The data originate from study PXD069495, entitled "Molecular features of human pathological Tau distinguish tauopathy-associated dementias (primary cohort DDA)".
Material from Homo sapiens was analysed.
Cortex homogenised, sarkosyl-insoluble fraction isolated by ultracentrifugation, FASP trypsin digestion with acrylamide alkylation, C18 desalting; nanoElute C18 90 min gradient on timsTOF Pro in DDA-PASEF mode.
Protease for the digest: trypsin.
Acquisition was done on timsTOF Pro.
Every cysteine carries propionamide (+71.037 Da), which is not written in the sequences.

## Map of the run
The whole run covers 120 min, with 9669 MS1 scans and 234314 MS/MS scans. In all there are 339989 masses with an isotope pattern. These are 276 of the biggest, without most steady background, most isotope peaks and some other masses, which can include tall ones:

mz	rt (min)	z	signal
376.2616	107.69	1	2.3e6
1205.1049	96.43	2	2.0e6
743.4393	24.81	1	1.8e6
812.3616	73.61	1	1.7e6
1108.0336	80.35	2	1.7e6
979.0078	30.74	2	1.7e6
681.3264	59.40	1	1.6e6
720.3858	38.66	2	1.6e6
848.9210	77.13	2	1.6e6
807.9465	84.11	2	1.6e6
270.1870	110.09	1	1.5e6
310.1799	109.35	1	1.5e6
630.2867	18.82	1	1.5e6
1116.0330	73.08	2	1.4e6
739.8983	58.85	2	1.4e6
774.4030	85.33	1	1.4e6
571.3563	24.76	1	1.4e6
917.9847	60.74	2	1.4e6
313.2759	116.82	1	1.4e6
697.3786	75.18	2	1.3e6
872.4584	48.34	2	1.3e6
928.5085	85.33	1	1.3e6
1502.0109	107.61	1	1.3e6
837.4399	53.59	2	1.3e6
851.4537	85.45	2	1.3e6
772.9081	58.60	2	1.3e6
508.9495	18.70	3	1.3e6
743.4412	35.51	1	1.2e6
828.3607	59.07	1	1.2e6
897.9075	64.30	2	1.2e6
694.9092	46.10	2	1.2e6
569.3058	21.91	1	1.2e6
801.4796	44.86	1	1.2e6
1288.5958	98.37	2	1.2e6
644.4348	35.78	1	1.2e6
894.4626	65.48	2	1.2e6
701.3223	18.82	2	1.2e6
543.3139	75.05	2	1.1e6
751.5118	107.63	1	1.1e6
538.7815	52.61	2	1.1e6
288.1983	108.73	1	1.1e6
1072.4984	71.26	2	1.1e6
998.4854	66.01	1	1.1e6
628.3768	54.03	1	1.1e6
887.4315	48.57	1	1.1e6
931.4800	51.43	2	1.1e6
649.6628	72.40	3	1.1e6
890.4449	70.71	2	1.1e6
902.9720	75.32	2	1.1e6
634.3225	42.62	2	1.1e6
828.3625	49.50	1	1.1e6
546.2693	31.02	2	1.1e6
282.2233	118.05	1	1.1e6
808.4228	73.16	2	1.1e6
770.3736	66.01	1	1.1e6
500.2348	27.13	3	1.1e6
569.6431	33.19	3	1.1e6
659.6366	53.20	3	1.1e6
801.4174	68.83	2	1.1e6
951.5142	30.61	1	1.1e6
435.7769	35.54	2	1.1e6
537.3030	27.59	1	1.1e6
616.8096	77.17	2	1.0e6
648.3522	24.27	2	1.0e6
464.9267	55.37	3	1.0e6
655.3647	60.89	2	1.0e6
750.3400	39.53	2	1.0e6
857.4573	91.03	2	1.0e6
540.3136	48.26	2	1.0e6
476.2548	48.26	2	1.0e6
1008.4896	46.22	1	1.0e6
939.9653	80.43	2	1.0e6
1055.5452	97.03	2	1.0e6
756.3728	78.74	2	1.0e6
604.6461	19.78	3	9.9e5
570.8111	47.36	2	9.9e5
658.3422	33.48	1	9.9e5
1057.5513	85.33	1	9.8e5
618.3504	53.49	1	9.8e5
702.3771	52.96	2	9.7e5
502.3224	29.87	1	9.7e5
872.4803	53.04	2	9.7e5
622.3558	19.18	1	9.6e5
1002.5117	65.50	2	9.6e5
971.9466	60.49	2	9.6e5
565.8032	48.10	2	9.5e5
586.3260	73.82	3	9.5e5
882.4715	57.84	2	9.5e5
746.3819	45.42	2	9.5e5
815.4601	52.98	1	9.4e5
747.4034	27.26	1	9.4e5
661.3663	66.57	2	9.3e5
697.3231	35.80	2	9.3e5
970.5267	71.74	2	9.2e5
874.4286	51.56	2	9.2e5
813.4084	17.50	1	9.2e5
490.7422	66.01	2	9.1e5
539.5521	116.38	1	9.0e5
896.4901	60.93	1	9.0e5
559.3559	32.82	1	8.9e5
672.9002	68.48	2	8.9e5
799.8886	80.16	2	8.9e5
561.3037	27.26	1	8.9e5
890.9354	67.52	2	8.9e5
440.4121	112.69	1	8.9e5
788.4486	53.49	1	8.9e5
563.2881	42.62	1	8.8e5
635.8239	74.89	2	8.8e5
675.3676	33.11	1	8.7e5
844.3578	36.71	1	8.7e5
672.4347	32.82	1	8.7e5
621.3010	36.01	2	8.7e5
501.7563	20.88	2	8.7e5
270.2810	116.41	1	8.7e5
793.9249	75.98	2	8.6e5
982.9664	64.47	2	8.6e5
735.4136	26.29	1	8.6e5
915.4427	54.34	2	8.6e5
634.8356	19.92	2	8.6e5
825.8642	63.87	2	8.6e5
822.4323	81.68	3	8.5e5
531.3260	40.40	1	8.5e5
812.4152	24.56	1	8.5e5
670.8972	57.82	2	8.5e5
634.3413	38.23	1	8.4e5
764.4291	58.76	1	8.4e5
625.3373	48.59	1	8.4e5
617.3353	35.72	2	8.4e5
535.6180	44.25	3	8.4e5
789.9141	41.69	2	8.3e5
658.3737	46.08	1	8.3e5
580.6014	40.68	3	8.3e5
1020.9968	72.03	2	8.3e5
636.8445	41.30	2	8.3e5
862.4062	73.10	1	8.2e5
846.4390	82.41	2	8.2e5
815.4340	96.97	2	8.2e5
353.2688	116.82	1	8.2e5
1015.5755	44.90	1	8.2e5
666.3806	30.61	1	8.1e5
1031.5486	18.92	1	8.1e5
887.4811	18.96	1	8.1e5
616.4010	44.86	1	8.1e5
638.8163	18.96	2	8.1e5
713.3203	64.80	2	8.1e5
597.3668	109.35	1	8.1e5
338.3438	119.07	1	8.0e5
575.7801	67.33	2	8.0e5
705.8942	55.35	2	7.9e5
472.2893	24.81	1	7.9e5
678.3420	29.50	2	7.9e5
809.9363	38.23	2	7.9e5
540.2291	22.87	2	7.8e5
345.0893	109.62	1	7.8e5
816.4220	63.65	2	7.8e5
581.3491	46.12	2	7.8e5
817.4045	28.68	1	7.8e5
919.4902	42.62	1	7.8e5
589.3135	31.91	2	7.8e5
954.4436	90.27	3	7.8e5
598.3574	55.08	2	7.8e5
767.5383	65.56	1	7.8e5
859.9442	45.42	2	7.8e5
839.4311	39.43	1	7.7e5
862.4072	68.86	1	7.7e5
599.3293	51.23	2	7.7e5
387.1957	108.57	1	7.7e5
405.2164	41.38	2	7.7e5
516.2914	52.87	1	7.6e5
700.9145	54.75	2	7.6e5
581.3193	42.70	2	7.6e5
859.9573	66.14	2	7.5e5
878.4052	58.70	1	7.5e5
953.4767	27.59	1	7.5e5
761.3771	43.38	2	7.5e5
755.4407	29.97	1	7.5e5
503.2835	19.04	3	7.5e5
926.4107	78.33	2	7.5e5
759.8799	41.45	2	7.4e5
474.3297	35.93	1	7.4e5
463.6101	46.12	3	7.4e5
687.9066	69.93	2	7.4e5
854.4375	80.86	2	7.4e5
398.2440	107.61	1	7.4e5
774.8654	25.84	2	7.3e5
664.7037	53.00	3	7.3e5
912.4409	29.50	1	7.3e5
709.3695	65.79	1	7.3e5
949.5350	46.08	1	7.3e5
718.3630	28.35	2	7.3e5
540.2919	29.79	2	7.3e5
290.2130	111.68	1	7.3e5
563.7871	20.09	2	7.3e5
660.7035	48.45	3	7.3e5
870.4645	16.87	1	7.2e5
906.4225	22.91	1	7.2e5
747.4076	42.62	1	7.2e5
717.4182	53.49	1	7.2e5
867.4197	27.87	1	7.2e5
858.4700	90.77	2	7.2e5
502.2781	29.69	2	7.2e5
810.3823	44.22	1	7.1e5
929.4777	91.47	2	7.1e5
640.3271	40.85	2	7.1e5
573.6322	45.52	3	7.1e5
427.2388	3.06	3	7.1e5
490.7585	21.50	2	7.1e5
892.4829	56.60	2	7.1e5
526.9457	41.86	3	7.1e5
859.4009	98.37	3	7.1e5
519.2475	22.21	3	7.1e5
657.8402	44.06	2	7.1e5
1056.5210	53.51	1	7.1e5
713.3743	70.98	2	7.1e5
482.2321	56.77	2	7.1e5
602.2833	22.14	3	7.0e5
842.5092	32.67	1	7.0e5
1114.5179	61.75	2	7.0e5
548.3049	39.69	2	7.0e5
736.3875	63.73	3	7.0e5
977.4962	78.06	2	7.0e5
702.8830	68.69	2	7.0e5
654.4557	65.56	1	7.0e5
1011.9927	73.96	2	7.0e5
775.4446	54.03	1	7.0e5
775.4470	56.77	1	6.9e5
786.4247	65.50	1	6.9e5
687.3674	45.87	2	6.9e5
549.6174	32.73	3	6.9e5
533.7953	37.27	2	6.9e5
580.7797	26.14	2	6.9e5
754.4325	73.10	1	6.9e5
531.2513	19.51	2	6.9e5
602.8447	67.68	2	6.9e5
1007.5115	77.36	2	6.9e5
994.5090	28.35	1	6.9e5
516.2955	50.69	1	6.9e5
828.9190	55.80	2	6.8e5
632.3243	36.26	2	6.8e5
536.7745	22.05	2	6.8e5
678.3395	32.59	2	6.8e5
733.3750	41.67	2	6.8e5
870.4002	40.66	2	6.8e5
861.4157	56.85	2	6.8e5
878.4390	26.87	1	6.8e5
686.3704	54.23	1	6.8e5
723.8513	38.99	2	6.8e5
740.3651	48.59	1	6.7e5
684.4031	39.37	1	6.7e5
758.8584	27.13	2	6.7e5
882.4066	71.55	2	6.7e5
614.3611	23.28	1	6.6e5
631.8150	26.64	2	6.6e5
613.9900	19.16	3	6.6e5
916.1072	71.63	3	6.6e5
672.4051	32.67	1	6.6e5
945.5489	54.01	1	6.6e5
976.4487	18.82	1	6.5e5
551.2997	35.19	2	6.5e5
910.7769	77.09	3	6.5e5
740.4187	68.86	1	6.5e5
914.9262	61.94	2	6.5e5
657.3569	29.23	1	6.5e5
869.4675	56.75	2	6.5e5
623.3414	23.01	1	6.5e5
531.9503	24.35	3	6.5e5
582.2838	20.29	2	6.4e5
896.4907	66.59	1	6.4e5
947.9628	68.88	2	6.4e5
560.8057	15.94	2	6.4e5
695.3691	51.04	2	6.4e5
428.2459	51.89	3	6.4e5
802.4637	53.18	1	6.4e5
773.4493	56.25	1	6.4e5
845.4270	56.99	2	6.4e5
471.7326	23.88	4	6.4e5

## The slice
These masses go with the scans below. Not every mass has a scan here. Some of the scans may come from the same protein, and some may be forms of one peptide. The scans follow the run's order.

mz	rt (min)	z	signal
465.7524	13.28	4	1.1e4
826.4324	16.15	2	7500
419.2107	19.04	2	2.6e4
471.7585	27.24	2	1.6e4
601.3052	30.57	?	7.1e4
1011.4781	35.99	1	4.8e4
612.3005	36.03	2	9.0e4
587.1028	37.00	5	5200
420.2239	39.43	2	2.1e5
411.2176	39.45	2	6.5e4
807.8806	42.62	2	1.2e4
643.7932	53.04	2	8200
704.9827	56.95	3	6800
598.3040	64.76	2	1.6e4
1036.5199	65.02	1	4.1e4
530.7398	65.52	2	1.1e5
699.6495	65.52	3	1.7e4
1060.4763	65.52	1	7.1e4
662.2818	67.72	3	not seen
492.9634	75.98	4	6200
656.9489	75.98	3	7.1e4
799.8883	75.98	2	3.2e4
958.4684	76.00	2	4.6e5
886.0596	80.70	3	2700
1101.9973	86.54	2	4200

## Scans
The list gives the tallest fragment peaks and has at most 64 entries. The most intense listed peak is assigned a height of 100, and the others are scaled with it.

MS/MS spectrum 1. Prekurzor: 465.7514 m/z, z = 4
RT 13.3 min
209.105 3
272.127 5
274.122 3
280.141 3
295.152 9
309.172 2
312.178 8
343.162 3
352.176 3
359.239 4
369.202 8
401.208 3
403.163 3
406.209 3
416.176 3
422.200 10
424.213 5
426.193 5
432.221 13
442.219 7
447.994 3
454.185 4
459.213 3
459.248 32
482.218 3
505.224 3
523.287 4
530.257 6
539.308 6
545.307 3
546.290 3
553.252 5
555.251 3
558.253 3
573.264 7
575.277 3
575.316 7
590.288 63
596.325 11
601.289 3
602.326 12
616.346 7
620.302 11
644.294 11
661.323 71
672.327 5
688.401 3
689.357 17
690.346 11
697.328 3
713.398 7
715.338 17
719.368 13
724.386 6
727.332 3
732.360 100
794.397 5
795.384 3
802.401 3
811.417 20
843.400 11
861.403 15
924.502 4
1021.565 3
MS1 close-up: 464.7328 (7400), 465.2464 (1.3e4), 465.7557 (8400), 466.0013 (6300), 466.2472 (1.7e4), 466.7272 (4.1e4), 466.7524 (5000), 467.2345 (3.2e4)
Ions assigned: {"y3 +HGR": 369.202, "y5 +GI": 539.308, "y6 +G": 596.325, "y7 +Q": 724.386, "y8 +S": 811.417, "y8++": 406.209, "y9 +I": 924.502, "y10 +P": 1021.565, "b2 +AH": 209.105, "b3 +A": 280.141, "b4 +C": 454.185, "b5 +V": 553.252, "y3-NH3": 352.176, "y8-NH3": 794.397, "a4": 426.193}
Sequence: AHACVTGKPISQGGIHGR
Conf.: high, 90%

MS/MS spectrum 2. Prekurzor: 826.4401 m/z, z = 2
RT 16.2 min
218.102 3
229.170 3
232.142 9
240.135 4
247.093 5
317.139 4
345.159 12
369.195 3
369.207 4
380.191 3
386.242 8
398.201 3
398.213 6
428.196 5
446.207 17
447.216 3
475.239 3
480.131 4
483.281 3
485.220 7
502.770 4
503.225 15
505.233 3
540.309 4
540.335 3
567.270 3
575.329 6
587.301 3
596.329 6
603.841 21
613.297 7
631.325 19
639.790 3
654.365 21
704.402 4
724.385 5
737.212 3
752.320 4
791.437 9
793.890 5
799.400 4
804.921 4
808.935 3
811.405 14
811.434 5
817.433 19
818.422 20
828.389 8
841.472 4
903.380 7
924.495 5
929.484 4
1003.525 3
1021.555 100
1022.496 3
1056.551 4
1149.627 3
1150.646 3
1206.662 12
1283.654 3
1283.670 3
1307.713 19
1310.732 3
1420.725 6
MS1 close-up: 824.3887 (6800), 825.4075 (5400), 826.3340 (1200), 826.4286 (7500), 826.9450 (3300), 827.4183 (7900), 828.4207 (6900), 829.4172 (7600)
Compared with scan 1, this peptide measures about 208.11 Da lighter. The peaks in common include scan 1's y3, y6, y7, y8, y9 and y10.
Ions assigned: {"y2 +GR": 232.142, "y3 +H": 369.195, "y6 +GGI": 596.329, "y7 +Q": 724.385, "y8 +S": 811.405, "y9 +I": 924.495, "y10 +P": 1021.555, "y11 +K": 1149.627, "y11++": 575.329, "y12 +G": 1206.662, "y12++": 603.841, "y13 +T": 1307.713, "y13++": 654.365, "b3 +ACV": 345.159, "b4 +T": 446.207, "b5 +G": 503.225, "b6 +K": 631.325, "b8 +PI": 841.472, "b10 +SQ": 1056.551, "b13 +GGI": 1283.670, "b14 +H": 1420.725, "y10-H2O": 1003.525, "y10-NH3++": 502.770, "b4-H2O": 428.196, "b5-H2O": 485.220, "prec-H2O++": 817.433, "VTGK internal": 386.242}
Sequence: ACVTGKPISQGGIHGR
Conf.: very high, 99%

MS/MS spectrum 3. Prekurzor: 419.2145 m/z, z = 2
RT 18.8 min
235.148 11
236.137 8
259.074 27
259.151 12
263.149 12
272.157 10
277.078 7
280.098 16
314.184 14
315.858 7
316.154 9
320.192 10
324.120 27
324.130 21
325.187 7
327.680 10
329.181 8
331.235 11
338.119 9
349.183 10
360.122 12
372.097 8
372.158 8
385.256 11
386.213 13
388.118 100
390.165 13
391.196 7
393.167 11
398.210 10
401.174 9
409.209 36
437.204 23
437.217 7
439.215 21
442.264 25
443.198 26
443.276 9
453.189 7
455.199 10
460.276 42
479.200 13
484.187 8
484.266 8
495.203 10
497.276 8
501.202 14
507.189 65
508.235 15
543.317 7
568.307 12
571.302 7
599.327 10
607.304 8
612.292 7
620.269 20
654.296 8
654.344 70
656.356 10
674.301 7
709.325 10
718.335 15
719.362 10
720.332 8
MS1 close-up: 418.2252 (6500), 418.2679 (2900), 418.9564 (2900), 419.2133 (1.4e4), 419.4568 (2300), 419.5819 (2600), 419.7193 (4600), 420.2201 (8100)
Ions assigned: {"y3 +LAK": 331.235, "y4 +E": 460.276, "y5 +M(+15.99)": 607.304, "b4": 507.189, "b5 +L": 620.269, "y4-H2O": 442.264}
Sequence: FT(-18.01)M(+15.99)ELAK
Conf.: high, 85%

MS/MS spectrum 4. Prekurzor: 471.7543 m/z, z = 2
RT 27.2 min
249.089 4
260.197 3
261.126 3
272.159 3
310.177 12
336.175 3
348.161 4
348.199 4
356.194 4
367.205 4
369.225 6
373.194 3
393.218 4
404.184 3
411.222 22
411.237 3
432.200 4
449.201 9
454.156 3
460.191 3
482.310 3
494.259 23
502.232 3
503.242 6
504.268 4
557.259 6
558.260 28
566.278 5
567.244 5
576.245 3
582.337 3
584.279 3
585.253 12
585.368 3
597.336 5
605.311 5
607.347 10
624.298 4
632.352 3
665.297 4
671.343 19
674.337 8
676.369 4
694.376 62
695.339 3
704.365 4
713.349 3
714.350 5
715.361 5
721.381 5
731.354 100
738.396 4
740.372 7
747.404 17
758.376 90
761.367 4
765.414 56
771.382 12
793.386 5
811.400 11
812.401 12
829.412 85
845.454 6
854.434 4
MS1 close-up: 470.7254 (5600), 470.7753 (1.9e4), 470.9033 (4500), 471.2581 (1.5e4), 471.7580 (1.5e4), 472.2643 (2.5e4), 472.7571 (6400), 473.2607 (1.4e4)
Ions assigned: {"y2 +YK": 310.177, "y3 +T": 411.222, "y4 +M(+15.99)": 558.260, "y5 +L": 671.343, "y5++": 336.175, "y6 +S": 758.376, "y7 +A": 829.412, "b3 +LAS": 272.159, "y3-H2O": 393.218, "y4-CH4SO": 494.259, "y5-CH4SO": 607.347, "y6-CH4SO": 694.376, "y7-CH4SO": 765.414, "y7-H2O": 811.400, "SLM(+15.99) internal": 348.161, "y7-H2O isotope": 812.401}
Sequence: LASLM(+15.99)TYK
Conf.: very high, 99%

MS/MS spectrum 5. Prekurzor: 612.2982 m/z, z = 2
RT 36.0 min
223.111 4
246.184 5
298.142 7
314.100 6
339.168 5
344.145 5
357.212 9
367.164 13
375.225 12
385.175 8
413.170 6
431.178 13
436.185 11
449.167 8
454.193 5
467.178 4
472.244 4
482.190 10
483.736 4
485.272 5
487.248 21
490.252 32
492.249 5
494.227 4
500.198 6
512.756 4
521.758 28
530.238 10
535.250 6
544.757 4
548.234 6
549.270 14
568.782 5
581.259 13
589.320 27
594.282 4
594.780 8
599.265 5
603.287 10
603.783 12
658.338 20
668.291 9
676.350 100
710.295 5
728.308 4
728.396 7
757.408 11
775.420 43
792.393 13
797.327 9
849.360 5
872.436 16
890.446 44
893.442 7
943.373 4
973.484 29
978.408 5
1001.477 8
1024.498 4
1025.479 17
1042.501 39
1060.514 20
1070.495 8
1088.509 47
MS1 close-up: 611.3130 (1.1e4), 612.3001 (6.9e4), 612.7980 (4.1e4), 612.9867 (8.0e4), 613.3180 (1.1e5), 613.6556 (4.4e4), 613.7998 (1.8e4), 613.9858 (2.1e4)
Ions assigned: {"y2 +VK": 246.184, "y3 +E": 375.225, "y4 +D": 490.252, "y5 +V": 589.320, "y6 +S": 676.350, "y7 +V": 775.420, "y8 +D": 890.446, "y9 +T(-18.01)": 973.484, "y9++": 487.248, "y10 +S": 1060.514, "b4": 449.167, "b5 +V": 548.234, "b8 +SVD": 849.360, "b9 +E": 978.408, "y3-H2O": 357.212, "y4-H2O": 472.244, "y6-H2O": 658.338, "y7-H2O": 757.408, "y8-H2O": 872.436, "y10-H2O": 1042.501, "y10-H2O++": 521.758, "a2": 223.111, "prec-H2O++": 603.287, "prec-NH3++": 603.783, "T(-18.01)DV internal": 298.142, "VDE internal": 344.145, "ST(-18.01)DV internal": 385.175, "SVDE internal": 431.178}
Sequence: YST(-18.01)DVSVDEVK
Conf.: low, 60%
Other possibilities: YSTD(-18.01)VSVDEVK (very low, 30%)
The doubt is over which residue is modified.

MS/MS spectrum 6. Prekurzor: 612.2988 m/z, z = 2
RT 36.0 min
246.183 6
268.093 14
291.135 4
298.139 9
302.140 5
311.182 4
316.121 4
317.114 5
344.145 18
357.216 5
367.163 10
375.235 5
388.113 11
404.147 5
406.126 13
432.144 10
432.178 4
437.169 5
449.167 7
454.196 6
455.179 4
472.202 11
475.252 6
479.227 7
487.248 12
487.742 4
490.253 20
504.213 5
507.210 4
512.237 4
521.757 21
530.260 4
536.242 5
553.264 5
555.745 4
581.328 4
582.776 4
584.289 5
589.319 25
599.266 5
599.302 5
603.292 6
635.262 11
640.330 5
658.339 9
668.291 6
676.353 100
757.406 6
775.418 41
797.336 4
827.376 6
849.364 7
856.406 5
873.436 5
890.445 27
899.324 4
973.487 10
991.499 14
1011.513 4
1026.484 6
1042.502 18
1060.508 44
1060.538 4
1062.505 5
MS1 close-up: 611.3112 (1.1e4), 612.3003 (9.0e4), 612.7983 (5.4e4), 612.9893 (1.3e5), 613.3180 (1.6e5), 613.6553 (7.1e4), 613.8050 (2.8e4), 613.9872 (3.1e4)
Ions assigned: {"y2 +VK": 246.183, "y4 +DE": 490.253, "y5 +V": 589.319, "y6 +S": 676.353, "y7 +V": 775.418, "y8 +D": 890.445, "y9 +T": 991.499, "y10 +S(-18.01)": 1060.508, "b4": 449.167, "b6 +VS": 635.262, "b8 +VD": 849.364, "y3-H2O": 357.216, "y6-H2O": 658.339, "y7-H2O": 757.406, "y8-NH3": 873.436, "y9-H2O": 973.487, "y9-H2O++": 487.248, "y9-NH3++": 487.742, "y10-H2O": 1042.502, "y10-H2O++": 521.757, "prec-H2O++": 603.292, "VDE internal": 344.145}
Sequence: YS(-18.01)TDVSVDEVK
Conf.: moderate, 70%
Other possibilities: YST(-18.01)DVSVDEVK (very low, 20%)
The doubt is over which residue is modified.

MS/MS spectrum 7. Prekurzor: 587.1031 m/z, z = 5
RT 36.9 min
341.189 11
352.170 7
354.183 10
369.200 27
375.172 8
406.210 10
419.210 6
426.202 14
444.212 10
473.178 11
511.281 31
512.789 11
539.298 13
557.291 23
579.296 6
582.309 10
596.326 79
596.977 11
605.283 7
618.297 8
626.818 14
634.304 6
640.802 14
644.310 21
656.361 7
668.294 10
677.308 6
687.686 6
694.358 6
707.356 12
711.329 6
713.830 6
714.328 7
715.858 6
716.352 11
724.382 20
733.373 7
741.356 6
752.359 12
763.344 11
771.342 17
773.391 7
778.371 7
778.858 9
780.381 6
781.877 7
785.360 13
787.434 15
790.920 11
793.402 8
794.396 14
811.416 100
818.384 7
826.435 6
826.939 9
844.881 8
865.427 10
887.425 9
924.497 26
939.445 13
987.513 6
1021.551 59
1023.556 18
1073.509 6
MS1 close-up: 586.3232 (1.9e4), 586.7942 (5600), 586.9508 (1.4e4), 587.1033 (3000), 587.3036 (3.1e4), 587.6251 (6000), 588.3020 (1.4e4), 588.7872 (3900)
Compared with scan 1, the neutral mass is about 1071.50 Da heavier. The peaks in common include that scan's y3, y5, y6, y7, y8, y8++, y9 and y10.
Ions assigned: {"y3 +HGR": 369.200, "y5 +GI": 539.298, "y6 +G": 596.326, "y7 +Q": 724.382, "y8 +S": 811.416, "y8++": 406.210, "y9 +I": 924.497, "y10 +P": 1021.551, "y10++": 511.281, "y10+++": 341.189, "y15++": 790.920, "y16++ +A": 826.435, "y17+++ +H": 596.977, "y19++ +NA": 987.513, "b12++": 640.802, "b14++ +AC": 763.344, "y3-NH3": 352.170, "y6-NH3": 579.296, "y7-NH3": 707.356, "y7-NH3++": 354.183, "y8-H2O": 793.402, "y8-NH3": 794.396, "CVT internal": 375.172, "GHYD internal": 473.178, "y16++ isotope": 826.939}
Sequence: ASTIGHYDINAHACVTGKPISQGGIHGR
Conf.: high, 90%

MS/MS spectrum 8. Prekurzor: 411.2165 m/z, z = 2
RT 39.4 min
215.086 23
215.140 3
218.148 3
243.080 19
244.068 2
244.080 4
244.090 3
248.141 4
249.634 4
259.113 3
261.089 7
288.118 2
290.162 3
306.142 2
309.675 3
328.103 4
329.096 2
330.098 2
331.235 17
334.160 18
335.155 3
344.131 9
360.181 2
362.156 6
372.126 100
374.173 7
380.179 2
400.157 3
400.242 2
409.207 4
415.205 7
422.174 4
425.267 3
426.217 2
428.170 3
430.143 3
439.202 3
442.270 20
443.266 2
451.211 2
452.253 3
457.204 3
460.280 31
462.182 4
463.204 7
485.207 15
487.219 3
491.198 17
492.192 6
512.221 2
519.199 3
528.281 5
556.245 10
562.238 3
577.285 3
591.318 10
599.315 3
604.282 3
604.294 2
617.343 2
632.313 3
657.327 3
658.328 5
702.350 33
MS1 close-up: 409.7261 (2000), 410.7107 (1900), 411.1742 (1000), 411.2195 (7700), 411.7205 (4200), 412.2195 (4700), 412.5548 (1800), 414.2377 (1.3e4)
Relative to scan 3, the neutral mass is about 16.00 Da lighter. Shared peaks include scan 3's y3 and y4. Shifted by that mass: that scan's b4 to 491.198, b5 to 604.282, y5 to 591.318.
Ions assigned: {"y2 +AK": 218.148, "y3 +L": 331.235, "y4 +E": 460.280, "y5 +M": 591.318, "b3 +FT(-18.01)M": 362.156, "b4 +E": 491.198, "b5 +L": 604.282, "y4-H2O": 442.270, "y6-NH3": 657.327, "a3": 334.160, "a4": 463.204, "T(-18.01)ME internal": 344.131}
Sequence: FT(-18.01)MELAK
Conf.: high, 90%

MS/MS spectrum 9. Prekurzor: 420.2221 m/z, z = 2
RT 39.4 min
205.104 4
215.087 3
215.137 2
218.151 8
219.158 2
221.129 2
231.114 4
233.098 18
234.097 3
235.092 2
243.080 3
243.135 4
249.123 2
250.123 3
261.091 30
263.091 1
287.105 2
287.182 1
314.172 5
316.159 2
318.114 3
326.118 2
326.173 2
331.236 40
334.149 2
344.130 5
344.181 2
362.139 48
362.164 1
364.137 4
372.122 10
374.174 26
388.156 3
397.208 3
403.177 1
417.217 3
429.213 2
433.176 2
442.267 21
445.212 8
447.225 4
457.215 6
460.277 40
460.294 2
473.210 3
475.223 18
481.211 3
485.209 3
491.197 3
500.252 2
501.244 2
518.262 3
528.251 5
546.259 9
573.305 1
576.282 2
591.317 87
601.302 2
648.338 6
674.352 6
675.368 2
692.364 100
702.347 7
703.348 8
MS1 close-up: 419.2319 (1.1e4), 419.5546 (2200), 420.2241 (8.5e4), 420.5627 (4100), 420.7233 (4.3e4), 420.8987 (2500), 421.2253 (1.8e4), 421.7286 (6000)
Against scan 8, this peptide measures about 18.01 Da heavier. The peaks in common include that scan's y2, y3, y4 and y5.
Ions assigned: {"y2 +AK": 218.151, "y3 +L": 331.236, "y4 +E": 460.277, "y5 +M": 591.317, "y6 +T": 692.364, "b2 +FT": 249.123, "y4-H2O": 442.267, "y5-H2O": 573.305, "y6-H2O": 674.352, "b2-H2O": 231.114, "b4-H2O": 491.197, "a2": 221.129, "ME-H2O internal": 243.080, "EL internal": 243.135, "ME internal": 261.091, "ELA internal": 314.172, "TME-H2O internal": 344.130, "TME internal": 362.139, "MEL internal": 374.174, "MELA internal": 445.212, "TMEL internal": 475.223}
Sequence: FTMELAK
Conf.: very high, 99%

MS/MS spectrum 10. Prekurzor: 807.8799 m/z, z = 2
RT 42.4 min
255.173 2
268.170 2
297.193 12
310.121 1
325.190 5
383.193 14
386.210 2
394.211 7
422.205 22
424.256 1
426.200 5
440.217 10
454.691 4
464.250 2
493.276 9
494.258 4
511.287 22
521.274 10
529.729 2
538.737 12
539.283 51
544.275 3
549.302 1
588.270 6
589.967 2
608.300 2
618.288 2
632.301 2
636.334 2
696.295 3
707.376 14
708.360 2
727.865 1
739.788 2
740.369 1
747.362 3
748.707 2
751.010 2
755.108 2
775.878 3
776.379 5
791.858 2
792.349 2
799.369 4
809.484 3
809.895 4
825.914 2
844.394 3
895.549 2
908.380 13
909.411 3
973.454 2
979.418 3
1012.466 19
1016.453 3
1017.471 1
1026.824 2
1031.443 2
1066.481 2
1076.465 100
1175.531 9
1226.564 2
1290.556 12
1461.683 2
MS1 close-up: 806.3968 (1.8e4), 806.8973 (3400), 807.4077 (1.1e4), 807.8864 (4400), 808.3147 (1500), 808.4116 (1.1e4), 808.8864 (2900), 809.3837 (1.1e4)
Ions assigned: {"y6": 696.295, "y8 +PD": 908.380, "y8++": 454.691, "y9 +A": 979.418, "y10 +P": 1076.465, "y10++": 538.737, "y11 +V": 1175.531, "y11++": 588.270, "y12 +D": 1290.556, "b4": 325.190, "b5 +D": 440.217, "b6 +V": 539.283, "b7 +P": 636.334, "b8 +A": 707.376, "b11 +PDM(+15.99)": 1066.481, "y6-CH4SO": 632.301, "y10-CH4SO": 1012.466, "y10-H2O++": 529.729, "y12-CH4SO": 1226.564, "b5-H2O": 422.205, "b6-H2O": 521.274, "a4": 297.193, "a6": 511.287, "prec-CH4SO++": 775.878, "prec-NH3++": 799.369, "PGID internal": 383.193}
Sequence: GPGIDVPAPDM(+15.99)STGER
Conf.: high, 90%

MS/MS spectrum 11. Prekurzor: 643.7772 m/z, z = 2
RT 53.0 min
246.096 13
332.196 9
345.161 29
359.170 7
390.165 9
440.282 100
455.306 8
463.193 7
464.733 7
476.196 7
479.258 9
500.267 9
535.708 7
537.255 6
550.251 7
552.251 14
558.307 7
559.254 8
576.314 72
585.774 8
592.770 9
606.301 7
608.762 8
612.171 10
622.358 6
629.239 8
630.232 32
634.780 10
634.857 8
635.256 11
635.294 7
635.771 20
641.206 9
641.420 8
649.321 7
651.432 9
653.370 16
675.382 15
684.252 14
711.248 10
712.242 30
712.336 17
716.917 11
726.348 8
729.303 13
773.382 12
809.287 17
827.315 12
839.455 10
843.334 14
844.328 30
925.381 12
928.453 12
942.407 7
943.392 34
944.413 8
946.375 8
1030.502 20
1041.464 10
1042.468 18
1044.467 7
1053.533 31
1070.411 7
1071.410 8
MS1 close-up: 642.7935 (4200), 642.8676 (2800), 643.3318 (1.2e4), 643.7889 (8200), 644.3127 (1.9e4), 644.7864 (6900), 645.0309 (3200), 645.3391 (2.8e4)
Ions assigned: {"y4": 332.196, "y5 +F": 479.258, "y6 +P": 576.314, "y7 +V": 675.382, "y8 +D(+52.91)": 843.334, "y9 +V": 942.407, "y10 +V": 1041.464, "b2 +CA": 246.096, "b3 +V": 345.161, "b5 +VD(+52.91)": 612.171, "b6 +V": 711.248, "y9-NH3": 925.381, "y9-NH3++": 463.193, "prec-H2O++": 634.780, "prec-NH3++": 635.256}
Sequence: CAVVDVPFGGAK with an iron(III) ion in place of three protons (+52.911 Da) (unlocalised)
Conf.: high, 90%

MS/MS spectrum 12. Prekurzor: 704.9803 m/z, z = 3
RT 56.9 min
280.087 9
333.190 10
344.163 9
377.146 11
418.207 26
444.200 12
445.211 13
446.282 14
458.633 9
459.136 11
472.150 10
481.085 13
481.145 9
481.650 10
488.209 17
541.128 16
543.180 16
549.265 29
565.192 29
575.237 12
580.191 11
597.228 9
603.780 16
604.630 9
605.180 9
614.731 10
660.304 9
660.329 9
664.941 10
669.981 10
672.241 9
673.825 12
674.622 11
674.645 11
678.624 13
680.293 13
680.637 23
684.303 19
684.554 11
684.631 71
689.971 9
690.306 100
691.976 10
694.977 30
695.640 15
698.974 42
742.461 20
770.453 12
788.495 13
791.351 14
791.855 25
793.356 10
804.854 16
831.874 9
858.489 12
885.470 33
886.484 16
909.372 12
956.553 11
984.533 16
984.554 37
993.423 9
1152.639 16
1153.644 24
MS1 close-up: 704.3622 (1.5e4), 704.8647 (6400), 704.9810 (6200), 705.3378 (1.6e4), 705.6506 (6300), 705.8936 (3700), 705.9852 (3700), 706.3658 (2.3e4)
Ions assigned: {"y5": 549.265, "y8++ +PD(+52.91)M(+15.99)": 481.145, "y10++ +PA": 565.192, "y11++ +V": 614.731, "y12++ +D": 672.241, "b3 +KGF": 333.190, "b4 +I": 446.282, "b8": 770.453, "b9 +D": 885.470, "b10 +V": 984.554, "b12 +PA": 1152.639, "y3-NH3": 344.163, "y4-NH3": 445.211, "y8-H2O++": 472.150, "a8": 742.461, "a10": 956.553, "prec-H2O+++": 698.974, "y8++ isotope": 481.650}
Sequence: KGFIGPGIDVPAPDM(+15.99)STGER plus an iron(III) ion in place of three protons (+52.911 Da), site not determined
Conf.: very low, 20%
Other possibilities: KGFIGPGIDVPAP(+15.99)DMSTGER with an iron(III) ion in place of three protons (+52.911 Da); the site is not settled (very low, 20%)
The doubt is over which residue is modified.

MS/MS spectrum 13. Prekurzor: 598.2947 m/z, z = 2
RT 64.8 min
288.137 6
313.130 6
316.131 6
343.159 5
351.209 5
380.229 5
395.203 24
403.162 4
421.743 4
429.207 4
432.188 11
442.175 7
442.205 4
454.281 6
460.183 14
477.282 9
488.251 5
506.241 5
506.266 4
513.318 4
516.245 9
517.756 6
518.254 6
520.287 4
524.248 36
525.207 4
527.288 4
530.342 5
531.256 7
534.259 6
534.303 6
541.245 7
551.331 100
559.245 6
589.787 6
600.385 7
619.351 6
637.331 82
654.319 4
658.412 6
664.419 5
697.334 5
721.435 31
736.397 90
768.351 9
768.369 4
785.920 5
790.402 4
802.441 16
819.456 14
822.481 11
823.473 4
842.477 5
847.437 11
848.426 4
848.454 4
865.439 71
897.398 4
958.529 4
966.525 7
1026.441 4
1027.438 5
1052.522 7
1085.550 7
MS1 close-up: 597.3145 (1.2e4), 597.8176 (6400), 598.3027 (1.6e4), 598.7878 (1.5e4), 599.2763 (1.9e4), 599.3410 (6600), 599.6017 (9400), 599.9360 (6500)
Ions assigned: {"y3 +GYR": 395.203, "y4 +E": 524.248, "y5 +I": 637.331, "y6 +V": 736.397, "y7 +E": 865.439, "b4": 460.183, "b5 +V": 559.245, "y4-H2O": 506.241, "y7-H2O": 847.437, "y7-NH3": 848.426, "y8-NH3++": 517.756, "b3-H2O": 313.130, "b4-H2O": 442.175, "b5-H2O": 541.245, "b6-H2O": 654.319, "a4": 432.188, "a5": 531.256, "prec-NH3++": 589.787, "WE internal": 316.131, "SWE internal": 403.162, "y8-NH3++ isotope": 518.254}
Sequence: GSWEVIEGYR
Conf.: very high, 99%

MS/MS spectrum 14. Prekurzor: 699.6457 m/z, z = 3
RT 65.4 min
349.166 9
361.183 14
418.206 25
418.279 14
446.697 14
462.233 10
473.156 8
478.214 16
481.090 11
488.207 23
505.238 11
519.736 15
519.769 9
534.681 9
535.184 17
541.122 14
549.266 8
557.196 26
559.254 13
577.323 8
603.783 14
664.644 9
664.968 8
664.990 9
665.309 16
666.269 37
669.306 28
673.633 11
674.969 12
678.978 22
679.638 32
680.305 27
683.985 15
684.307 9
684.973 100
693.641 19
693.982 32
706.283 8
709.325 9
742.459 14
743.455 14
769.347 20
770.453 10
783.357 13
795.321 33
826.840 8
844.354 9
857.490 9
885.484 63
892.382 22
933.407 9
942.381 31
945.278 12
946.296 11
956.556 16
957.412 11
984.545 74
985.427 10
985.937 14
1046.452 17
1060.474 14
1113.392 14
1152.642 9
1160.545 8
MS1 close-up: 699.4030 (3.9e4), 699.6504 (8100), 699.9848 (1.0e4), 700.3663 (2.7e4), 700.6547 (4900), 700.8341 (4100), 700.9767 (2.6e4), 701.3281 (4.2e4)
Ions assigned: {"y3 +GER": 361.183, "y4 +T": 462.233, "y5 +S": 549.266, "y6 +M": 680.305, "y8 +PD(+52.91)": 945.278, "y8++": 473.156, "y10 +PA": 1113.392, "y10++": 557.196, "b8": 770.453, "b9 +D": 885.484, "b10 +V": 984.545, "b12 +PA": 1152.642, "b14++ +PD(+52.91)": 709.325, "a8": 742.459, "a9": 857.490, "a10": 956.556, "prec-H2O+++": 693.641, "prec-NH3+++": 693.982}
Sequence: KGFIGPGIDVPAPDMSTGER + an iron(III) ion in place of three protons (+52.911 Da) (site open)
Conf.: low, 40%

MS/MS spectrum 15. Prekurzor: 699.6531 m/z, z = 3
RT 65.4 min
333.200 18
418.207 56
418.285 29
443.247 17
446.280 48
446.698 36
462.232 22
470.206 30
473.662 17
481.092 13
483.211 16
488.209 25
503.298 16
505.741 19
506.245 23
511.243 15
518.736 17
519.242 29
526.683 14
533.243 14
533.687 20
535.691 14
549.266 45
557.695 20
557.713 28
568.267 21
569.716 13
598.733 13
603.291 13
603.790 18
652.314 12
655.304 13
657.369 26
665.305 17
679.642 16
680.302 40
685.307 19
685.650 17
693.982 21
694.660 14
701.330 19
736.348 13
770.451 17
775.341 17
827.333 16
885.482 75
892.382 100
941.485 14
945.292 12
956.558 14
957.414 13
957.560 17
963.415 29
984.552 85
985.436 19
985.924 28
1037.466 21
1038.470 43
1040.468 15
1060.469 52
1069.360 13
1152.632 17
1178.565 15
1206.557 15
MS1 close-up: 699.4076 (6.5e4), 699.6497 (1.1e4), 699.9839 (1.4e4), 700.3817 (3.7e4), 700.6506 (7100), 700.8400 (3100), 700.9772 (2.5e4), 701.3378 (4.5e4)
Ions assigned: -
Sequence: none found

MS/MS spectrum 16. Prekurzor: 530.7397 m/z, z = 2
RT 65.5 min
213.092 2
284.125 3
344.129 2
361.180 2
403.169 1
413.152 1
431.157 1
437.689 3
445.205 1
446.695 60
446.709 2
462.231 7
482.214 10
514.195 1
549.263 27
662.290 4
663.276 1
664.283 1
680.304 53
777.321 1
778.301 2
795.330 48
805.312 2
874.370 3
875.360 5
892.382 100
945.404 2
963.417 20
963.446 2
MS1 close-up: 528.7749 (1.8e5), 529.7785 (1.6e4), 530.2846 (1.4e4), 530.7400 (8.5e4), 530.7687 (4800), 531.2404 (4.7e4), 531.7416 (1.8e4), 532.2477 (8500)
Ions assigned: {"y3 +GER": 361.180, "y4 +T": 462.231, "y5 +S": 549.263, "y6 +M": 680.304, "y7 +D": 795.330, "y8 +P": 892.382, "y8++": 446.695, "y9 +A": 963.417, "y9++": 482.214, "y4-NH3": 445.205, "y6-H2O": 662.290, "y6-NH3": 663.276, "y7-H2O": 777.321, "y7-NH3": 778.301, "y8-H2O": 874.370, "y8-NH3": 875.360, "y8-H2O++": 437.689, "y9-H2O": 945.404, "APD internal": 284.125, "PDM internal": 344.129, "PDMS internal": 431.157}
Sequence: PAPDMSTGER
Conf.: very high, 99%

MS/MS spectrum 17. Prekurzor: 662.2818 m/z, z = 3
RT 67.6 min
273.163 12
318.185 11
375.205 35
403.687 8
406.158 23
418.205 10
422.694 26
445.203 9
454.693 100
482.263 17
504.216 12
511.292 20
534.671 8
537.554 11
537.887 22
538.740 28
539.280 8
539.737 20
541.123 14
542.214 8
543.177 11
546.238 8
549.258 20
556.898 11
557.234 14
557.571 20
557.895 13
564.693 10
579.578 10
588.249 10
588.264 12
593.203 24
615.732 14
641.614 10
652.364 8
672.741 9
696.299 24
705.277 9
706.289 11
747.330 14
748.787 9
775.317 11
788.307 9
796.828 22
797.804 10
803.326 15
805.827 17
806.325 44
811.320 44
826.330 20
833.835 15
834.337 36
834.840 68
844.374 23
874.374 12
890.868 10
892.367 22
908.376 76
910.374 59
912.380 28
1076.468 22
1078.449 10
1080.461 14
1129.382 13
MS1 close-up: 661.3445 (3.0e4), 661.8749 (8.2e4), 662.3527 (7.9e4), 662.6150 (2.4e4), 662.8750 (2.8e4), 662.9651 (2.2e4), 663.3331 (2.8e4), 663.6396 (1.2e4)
Relative to scan 10, the neutral mass is about 370.08 Da heavier. Recurring here: that scan's y6, y8, y8++, y10, y10++ and y11++.
Ions assigned: {"y5": 549.258, "y6 +M(+15.99)": 696.299, "y7 +D": 811.320, "y8 +P": 908.376, "y8++": 454.693, "y10 +PA": 1076.468, "y10++": 538.740, "y11++ +V": 588.264, "y15++": 805.827, "y16++ +G": 834.337, "y17++ +I": 890.868, "b3 +GFI": 318.185, "b4 +G": 375.205, "y4-NH3": 445.203, "y7-CH4SO": 747.330, "y8-CH4SO++": 422.694, "y14-NH3++": 748.787, "y15-H2O++": 796.828, "y16++ isotope": 834.840}
Sequence: GFIGPGIDVPAPDM(+15.99)STGER and an iron(III) ion in place of three protons (+52.911 Da), position not fixed by the fragments
Conf.: high, 90%

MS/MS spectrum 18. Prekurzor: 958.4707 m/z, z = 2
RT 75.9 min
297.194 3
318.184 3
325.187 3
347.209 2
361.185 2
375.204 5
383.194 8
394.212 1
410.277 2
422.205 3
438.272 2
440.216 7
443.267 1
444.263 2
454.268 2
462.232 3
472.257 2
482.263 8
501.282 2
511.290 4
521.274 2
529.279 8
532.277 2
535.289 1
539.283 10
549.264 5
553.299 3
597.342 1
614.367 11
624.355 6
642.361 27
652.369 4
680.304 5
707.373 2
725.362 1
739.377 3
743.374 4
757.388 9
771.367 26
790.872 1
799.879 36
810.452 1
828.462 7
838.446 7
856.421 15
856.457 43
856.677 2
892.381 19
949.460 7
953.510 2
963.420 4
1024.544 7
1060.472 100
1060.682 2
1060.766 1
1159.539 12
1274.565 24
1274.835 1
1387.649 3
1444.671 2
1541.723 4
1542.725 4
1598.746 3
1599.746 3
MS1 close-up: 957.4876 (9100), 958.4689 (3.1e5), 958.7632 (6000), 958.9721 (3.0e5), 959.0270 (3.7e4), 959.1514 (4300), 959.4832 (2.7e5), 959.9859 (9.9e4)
Compared with scan 16, the neutral mass is about 855.46 Da heavier. Recurring here: that scan's y3, y4, y5, y6, y8 and y9.
Ions assigned: {"y3 +GER": 361.185, "y4 +T": 462.232, "y5 +S": 549.264, "y6 +M": 680.304, "y8 +PD": 892.381, "y9 +A": 963.420, "y10 +P": 1060.472, "y11 +V": 1159.539, "y12 +D": 1274.565, "y13 +I": 1387.649, "y14 +G": 1444.671, "y15 +P": 1541.723, "y15++": 771.367, "y16 +G": 1598.746, "y16++": 799.879, "y17++ +I": 856.421, "b3 +GFI": 318.184, "b4 +G": 375.204, "b5 +P": 472.257, "b6 +G": 529.279, "b7 +I": 642.361, "b8 +D": 757.388, "b9 +V": 856.457, "b10 +P": 953.510, "b11 +A": 1024.544, "y16-H2O++": 790.872, "b7-H2O": 624.355, "b8-H2O": 739.377, "b9-H2O": 838.446, "a4": 347.209, "a5": 444.263, "a6": 501.282, "a7": 614.367, "a9": 828.462, "prec-H2O++": 949.460, "IGPG internal": 325.187, "PGID internal": 383.194, "PGIDV internal": 482.263, "y15 isotope": 1542.725, "y16 isotope": 1599.746}
Sequence: GFIGPGIDVPAPDMSTGER
Conf.: very high, 99%

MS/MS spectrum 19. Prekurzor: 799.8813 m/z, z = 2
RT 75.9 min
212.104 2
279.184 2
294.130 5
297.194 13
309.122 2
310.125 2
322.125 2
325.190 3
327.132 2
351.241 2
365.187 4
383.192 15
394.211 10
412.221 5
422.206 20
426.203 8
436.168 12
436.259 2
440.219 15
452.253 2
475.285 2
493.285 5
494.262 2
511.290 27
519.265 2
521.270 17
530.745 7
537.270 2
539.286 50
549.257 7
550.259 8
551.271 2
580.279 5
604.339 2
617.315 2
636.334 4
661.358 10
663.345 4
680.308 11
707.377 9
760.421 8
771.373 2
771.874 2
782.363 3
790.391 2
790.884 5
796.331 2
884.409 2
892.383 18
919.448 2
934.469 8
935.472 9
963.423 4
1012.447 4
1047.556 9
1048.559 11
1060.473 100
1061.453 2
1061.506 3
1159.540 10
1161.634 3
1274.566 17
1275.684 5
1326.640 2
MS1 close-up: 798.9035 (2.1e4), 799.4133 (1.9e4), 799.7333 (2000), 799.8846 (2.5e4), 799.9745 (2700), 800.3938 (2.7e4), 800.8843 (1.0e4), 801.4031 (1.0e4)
Relative to scan 10, the neutral mass is about 16.00 Da lighter. Recurring here: scan 10's b4, b5, b6, b7 and b8. Moved by the same mass, divided by the ion's charge: scan 10's y6 to 680.308, y8 to 892.383, y9 to 963.423, y10 to 1060.473, y10++ to 530.745.
Ions assigned: {"y5": 549.257, "y6 +M": 680.308, "y8 +PD": 892.383, "y9 +A": 963.423, "y10 +P": 1060.473, "y10++": 530.745, "y11 +V": 1159.540, "y11++": 580.279, "y12 +D": 1274.566, "y15++ +PGI": 771.373, "b3 +GPG": 212.104, "b4 +I": 325.190, "b5 +D": 440.219, "b6 +V": 539.286, "b7 +P": 636.334, "b8 +A": 707.377, "b10 +PD": 919.448, "b5-H2O": 422.206, "b6-H2O": 521.270, "a4": 297.194, "a5": 412.221, "a6": 511.290, "prec-H2O++": 790.884, "PGID internal": 383.192, "y15++ isotope": 771.874}
Sequence: GPGIDVPAPDMSTGER
Conf.: very high, 99%

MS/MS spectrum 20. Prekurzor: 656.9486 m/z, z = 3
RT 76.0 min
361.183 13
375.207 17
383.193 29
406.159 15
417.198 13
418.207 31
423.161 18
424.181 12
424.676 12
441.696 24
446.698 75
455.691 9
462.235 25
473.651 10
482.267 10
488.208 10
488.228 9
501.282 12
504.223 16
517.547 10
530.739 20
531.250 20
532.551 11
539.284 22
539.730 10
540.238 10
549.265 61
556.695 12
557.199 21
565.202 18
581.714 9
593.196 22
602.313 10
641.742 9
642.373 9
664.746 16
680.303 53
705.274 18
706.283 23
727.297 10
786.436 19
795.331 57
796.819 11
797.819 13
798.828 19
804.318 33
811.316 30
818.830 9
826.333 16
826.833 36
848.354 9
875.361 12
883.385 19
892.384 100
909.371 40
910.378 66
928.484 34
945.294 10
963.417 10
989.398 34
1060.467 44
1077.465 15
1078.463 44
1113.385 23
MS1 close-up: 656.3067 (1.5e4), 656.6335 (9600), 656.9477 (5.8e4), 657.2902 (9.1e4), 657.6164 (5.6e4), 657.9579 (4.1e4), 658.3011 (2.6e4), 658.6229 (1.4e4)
Relative to scan 17, this peptide measures about 16.00 Da lighter. Shared peaks include that scan's b4 and y5. Moved by the same mass, divided by the ion's charge: scan 17's y6 to 680.303, y7 to 795.331, y8 to 892.384, y8++ to 446.698, y10 to 1060.467.
Ions assigned: {"y3 +GER": 361.183, "y4 +T": 462.235, "y5 +S": 549.265, "y6 +M": 680.303, "y7 +D": 795.331, "y8 +P": 892.384, "y8++": 446.698, "y9 +A": 963.417, "y10 +P": 1060.467, "y10++": 530.739, "y15++": 797.819, "y16++ +G": 826.333, "b4": 375.207, "b7 +PGI": 642.373, "b9 +D(+52.91)V": 909.371, "b11 +PA": 1077.465, "y5-H2O": 531.250, "y8-NH3": 875.361}
Sequence: GFIGPGIDVPAPDMSTGER with an iron(III) ion in place of three protons (+52.911 Da); the site is not settled
Conf.: high, 90%

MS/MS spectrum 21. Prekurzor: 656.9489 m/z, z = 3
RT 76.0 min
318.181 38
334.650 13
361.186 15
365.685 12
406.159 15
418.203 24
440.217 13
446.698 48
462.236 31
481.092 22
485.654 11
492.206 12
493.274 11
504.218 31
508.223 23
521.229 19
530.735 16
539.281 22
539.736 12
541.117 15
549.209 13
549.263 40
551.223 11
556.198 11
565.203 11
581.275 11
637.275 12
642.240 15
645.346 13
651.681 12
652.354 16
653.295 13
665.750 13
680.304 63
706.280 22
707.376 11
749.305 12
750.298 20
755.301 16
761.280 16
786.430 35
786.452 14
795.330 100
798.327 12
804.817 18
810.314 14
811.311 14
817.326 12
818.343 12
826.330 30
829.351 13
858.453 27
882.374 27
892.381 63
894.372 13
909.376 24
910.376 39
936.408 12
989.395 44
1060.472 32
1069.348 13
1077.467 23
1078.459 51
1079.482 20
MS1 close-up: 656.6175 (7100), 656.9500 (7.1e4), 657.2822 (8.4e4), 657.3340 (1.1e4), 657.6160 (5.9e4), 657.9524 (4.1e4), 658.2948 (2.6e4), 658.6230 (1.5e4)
The same precursor as scan 20 and at about the same time. The peaks in common include scan 20's y5, y6, y7, y8, y8++, y10, y10++ and y16++.
Ions assigned: {"y3 +GER": 361.186, "y4 +T": 462.236, "y5 +S": 549.263, "y6 +M": 680.304, "y7 +D": 795.330, "y8 +P": 892.381, "y8++": 446.698, "y10 +PA": 1060.472, "y10++": 530.735, "y14++": 749.305, "y16++ +GP": 826.330, "y16+++": 551.223, "b3 +GFI": 318.181, "b8": 810.314, "b9 +V": 909.376, "b11 +PA": 1077.467, "y16-H2O++": 817.326, "b8 isotope": 811.311}
Sequence: GFIGPGIDVPAPDMSTGER with an iron(III) ion in place of three protons (+52.911 Da) (unlocalised)
Conf.: high, 90%

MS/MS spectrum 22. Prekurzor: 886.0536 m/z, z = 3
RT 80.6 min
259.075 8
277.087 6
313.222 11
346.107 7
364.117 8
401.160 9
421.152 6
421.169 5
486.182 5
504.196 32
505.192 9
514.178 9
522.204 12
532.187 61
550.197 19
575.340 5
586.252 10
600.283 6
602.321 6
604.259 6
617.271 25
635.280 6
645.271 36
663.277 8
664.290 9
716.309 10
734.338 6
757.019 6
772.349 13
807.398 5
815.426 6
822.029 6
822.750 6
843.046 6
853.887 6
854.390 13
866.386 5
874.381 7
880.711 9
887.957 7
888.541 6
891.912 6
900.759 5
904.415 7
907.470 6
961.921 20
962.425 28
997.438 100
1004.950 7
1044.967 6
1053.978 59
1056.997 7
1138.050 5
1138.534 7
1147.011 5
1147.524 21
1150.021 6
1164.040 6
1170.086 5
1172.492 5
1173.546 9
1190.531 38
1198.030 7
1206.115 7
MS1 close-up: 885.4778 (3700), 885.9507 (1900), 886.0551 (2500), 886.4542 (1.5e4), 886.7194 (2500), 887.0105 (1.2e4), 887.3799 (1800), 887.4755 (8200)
Ions assigned: {"y3 +HAC": 401.160, "y10++": 586.252, "y14++": 772.349, "y15++ +Y": 853.887, "y16++ +T": 904.415, "y17++ +D": 961.921, "y18++ +A": 997.438, "y19++ +I": 1053.978, "y20++ +W": 1147.011, "y21++ +S": 1190.531, "b2 +EM(+15.99)": 277.087, "b3 +S": 364.117, "b4 +W": 550.197, "b5 +I": 663.277, "y19-H2O++": 1044.967, "b2-H2O": 259.075, "b3-H2O": 346.107, "b4-H2O": 532.187, "b5-H2O": 645.271, "b6-H2O": 716.309, "a4": 522.204, "M(+15.99)SW internal": 421.152, "y17++ isotope": 962.425}
Sequence: EM(+15.99)SWIADTYASTIGHYDINAHAC
Conf.: high, 90%

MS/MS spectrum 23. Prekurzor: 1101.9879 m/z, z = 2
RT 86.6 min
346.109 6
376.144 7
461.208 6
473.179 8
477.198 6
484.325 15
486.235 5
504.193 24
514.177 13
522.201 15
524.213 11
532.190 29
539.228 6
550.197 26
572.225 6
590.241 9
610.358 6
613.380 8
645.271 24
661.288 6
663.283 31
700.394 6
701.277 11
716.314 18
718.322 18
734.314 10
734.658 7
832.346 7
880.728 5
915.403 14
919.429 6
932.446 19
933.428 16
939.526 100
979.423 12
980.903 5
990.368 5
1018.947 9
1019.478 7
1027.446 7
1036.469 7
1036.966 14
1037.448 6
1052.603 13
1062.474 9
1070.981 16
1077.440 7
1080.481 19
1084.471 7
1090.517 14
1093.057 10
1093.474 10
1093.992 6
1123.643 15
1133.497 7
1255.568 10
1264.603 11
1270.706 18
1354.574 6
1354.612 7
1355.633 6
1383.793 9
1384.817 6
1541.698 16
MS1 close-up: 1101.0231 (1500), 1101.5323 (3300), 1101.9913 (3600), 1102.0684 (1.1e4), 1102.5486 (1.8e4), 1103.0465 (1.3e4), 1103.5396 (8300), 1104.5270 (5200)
Ions assigned: {"y5": 661.288, "y6 +G": 718.322, "y8 +TI": 932.446, "y9 +S": 1019.478, "y10 +A": 1090.517, "y12 +TY": 1354.612, "y18++": 1037.448, "b4": 550.197, "b5 +I": 663.283, "b6 +A": 734.314, "b17++": 979.423, "y6-NH3": 701.277, "y8-NH3": 915.403, "b3-H2O": 346.109, "b4-H2O": 532.190, "b5-H2O": 645.271, "b6-H2O": 716.314, "b12-H2O": 1354.574, "a4": 522.201, "prec-NH3++": 1093.474, "GHYD internal": 473.179, "WIAD internal": 486.235}
Sequence: EM(+15.99)SWIADTYASTIGHYDIN
Conf.: high, 90%
Other possibilities: EMSW(+15.99)IADTYASTIGHYDIN (very low, 5%)
The doubt is over which residue is modified.

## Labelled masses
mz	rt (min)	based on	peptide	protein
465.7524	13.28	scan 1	AHACVTGKPISQGGIHGR	GLUD1 (or a close relative)
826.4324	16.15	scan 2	ACVTGKPISQGGIHGR	GLUD1 (or a close relative)
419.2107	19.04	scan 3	FT(-18.01)M(+15.99)ELAK	GLUD1 (or a close relative)
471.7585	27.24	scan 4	LASLM(+15.99)TYK	GLUD1 (or a close relative)
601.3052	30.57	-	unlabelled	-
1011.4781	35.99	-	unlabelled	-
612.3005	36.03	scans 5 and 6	YS(-18.01)TDVSVDEVK (site uncertain)	GLUD1 (or a close relative)
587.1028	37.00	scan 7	ASTIGHYDINAHACVTGKPISQGGIHGR	GLUD1 (or a close relative)
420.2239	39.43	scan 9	FTMELAK	GLUD1 (or a close relative)
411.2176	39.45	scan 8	FT(-18.01)MELAK	GLUD1 (or a close relative)
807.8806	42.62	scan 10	GPGIDVPAPDM(+15.99)STGER	GLUD1
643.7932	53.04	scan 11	CAVVDVPFGGAK and an iron(III) ion in place of three protons (+52.911 Da), position not fixed by the fragments	GLUD1 (or a close relative)
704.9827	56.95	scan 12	KGFIGPGIDVPAPDM(+15.99)STGER plus an iron(III) ion in place of three protons (+52.911 Da), site not determined (only a guess)	GLUD1, if the peptide is right
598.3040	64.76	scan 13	GSWEVIEGYR	GLUD1 (or a close relative)
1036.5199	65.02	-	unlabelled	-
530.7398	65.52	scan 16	PAPDMSTGER	GLUD1
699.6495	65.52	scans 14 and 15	KGFIGPGIDVPAPDMSTGER, carrying an iron(III) ion in place of three protons (+52.911 Da) at an undetermined site (only a guess)	GLUD1, if the peptide is right
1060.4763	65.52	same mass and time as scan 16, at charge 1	PAPDMSTGER	GLUD1
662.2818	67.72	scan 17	GFIGPGIDVPAPDM(+15.99)STGER + an iron(III) ion in place of three protons (+52.911 Da) (site open)	GLUD1
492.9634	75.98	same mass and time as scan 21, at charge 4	GFIGPGIDVPAPDMSTGER with an iron(III) ion in place of three protons (+52.911 Da) (unlocalised)	GLUD1
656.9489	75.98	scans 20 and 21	GFIGPGIDVPAPDMSTGER with an iron(III) ion in place of three protons (+52.911 Da) (unlocalised)	GLUD1
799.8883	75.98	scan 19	GPGIDVPAPDMSTGER	GLUD1
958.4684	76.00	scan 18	GFIGPGIDVPAPDMSTGER	GLUD1
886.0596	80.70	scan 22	EM(+15.99)SWIADTYASTIGHYDINAHAC	GLUD1 (or a close relative)
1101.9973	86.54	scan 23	EM(+15.99)SWIADTYASTIGHYDIN (site uncertain)	GLUD1 (or a close relative)

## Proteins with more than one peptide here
- Scans 1, 2, 3, 4, 5, 6, 7, 8, 9, 10, 11, 13, 16, 17, 18, 19, 20, 21, 22 and 23: 13 peptides of Glutamate dehydrogenase 1, mitochondrial (GLUD1, P00367). These scans cover residues 127-136, 152-162, 164-183, 205-211 and 213-268 of its 558 residues. 10 of the peptides could also come from a close relative. Scans 12 and 14 may belong here too.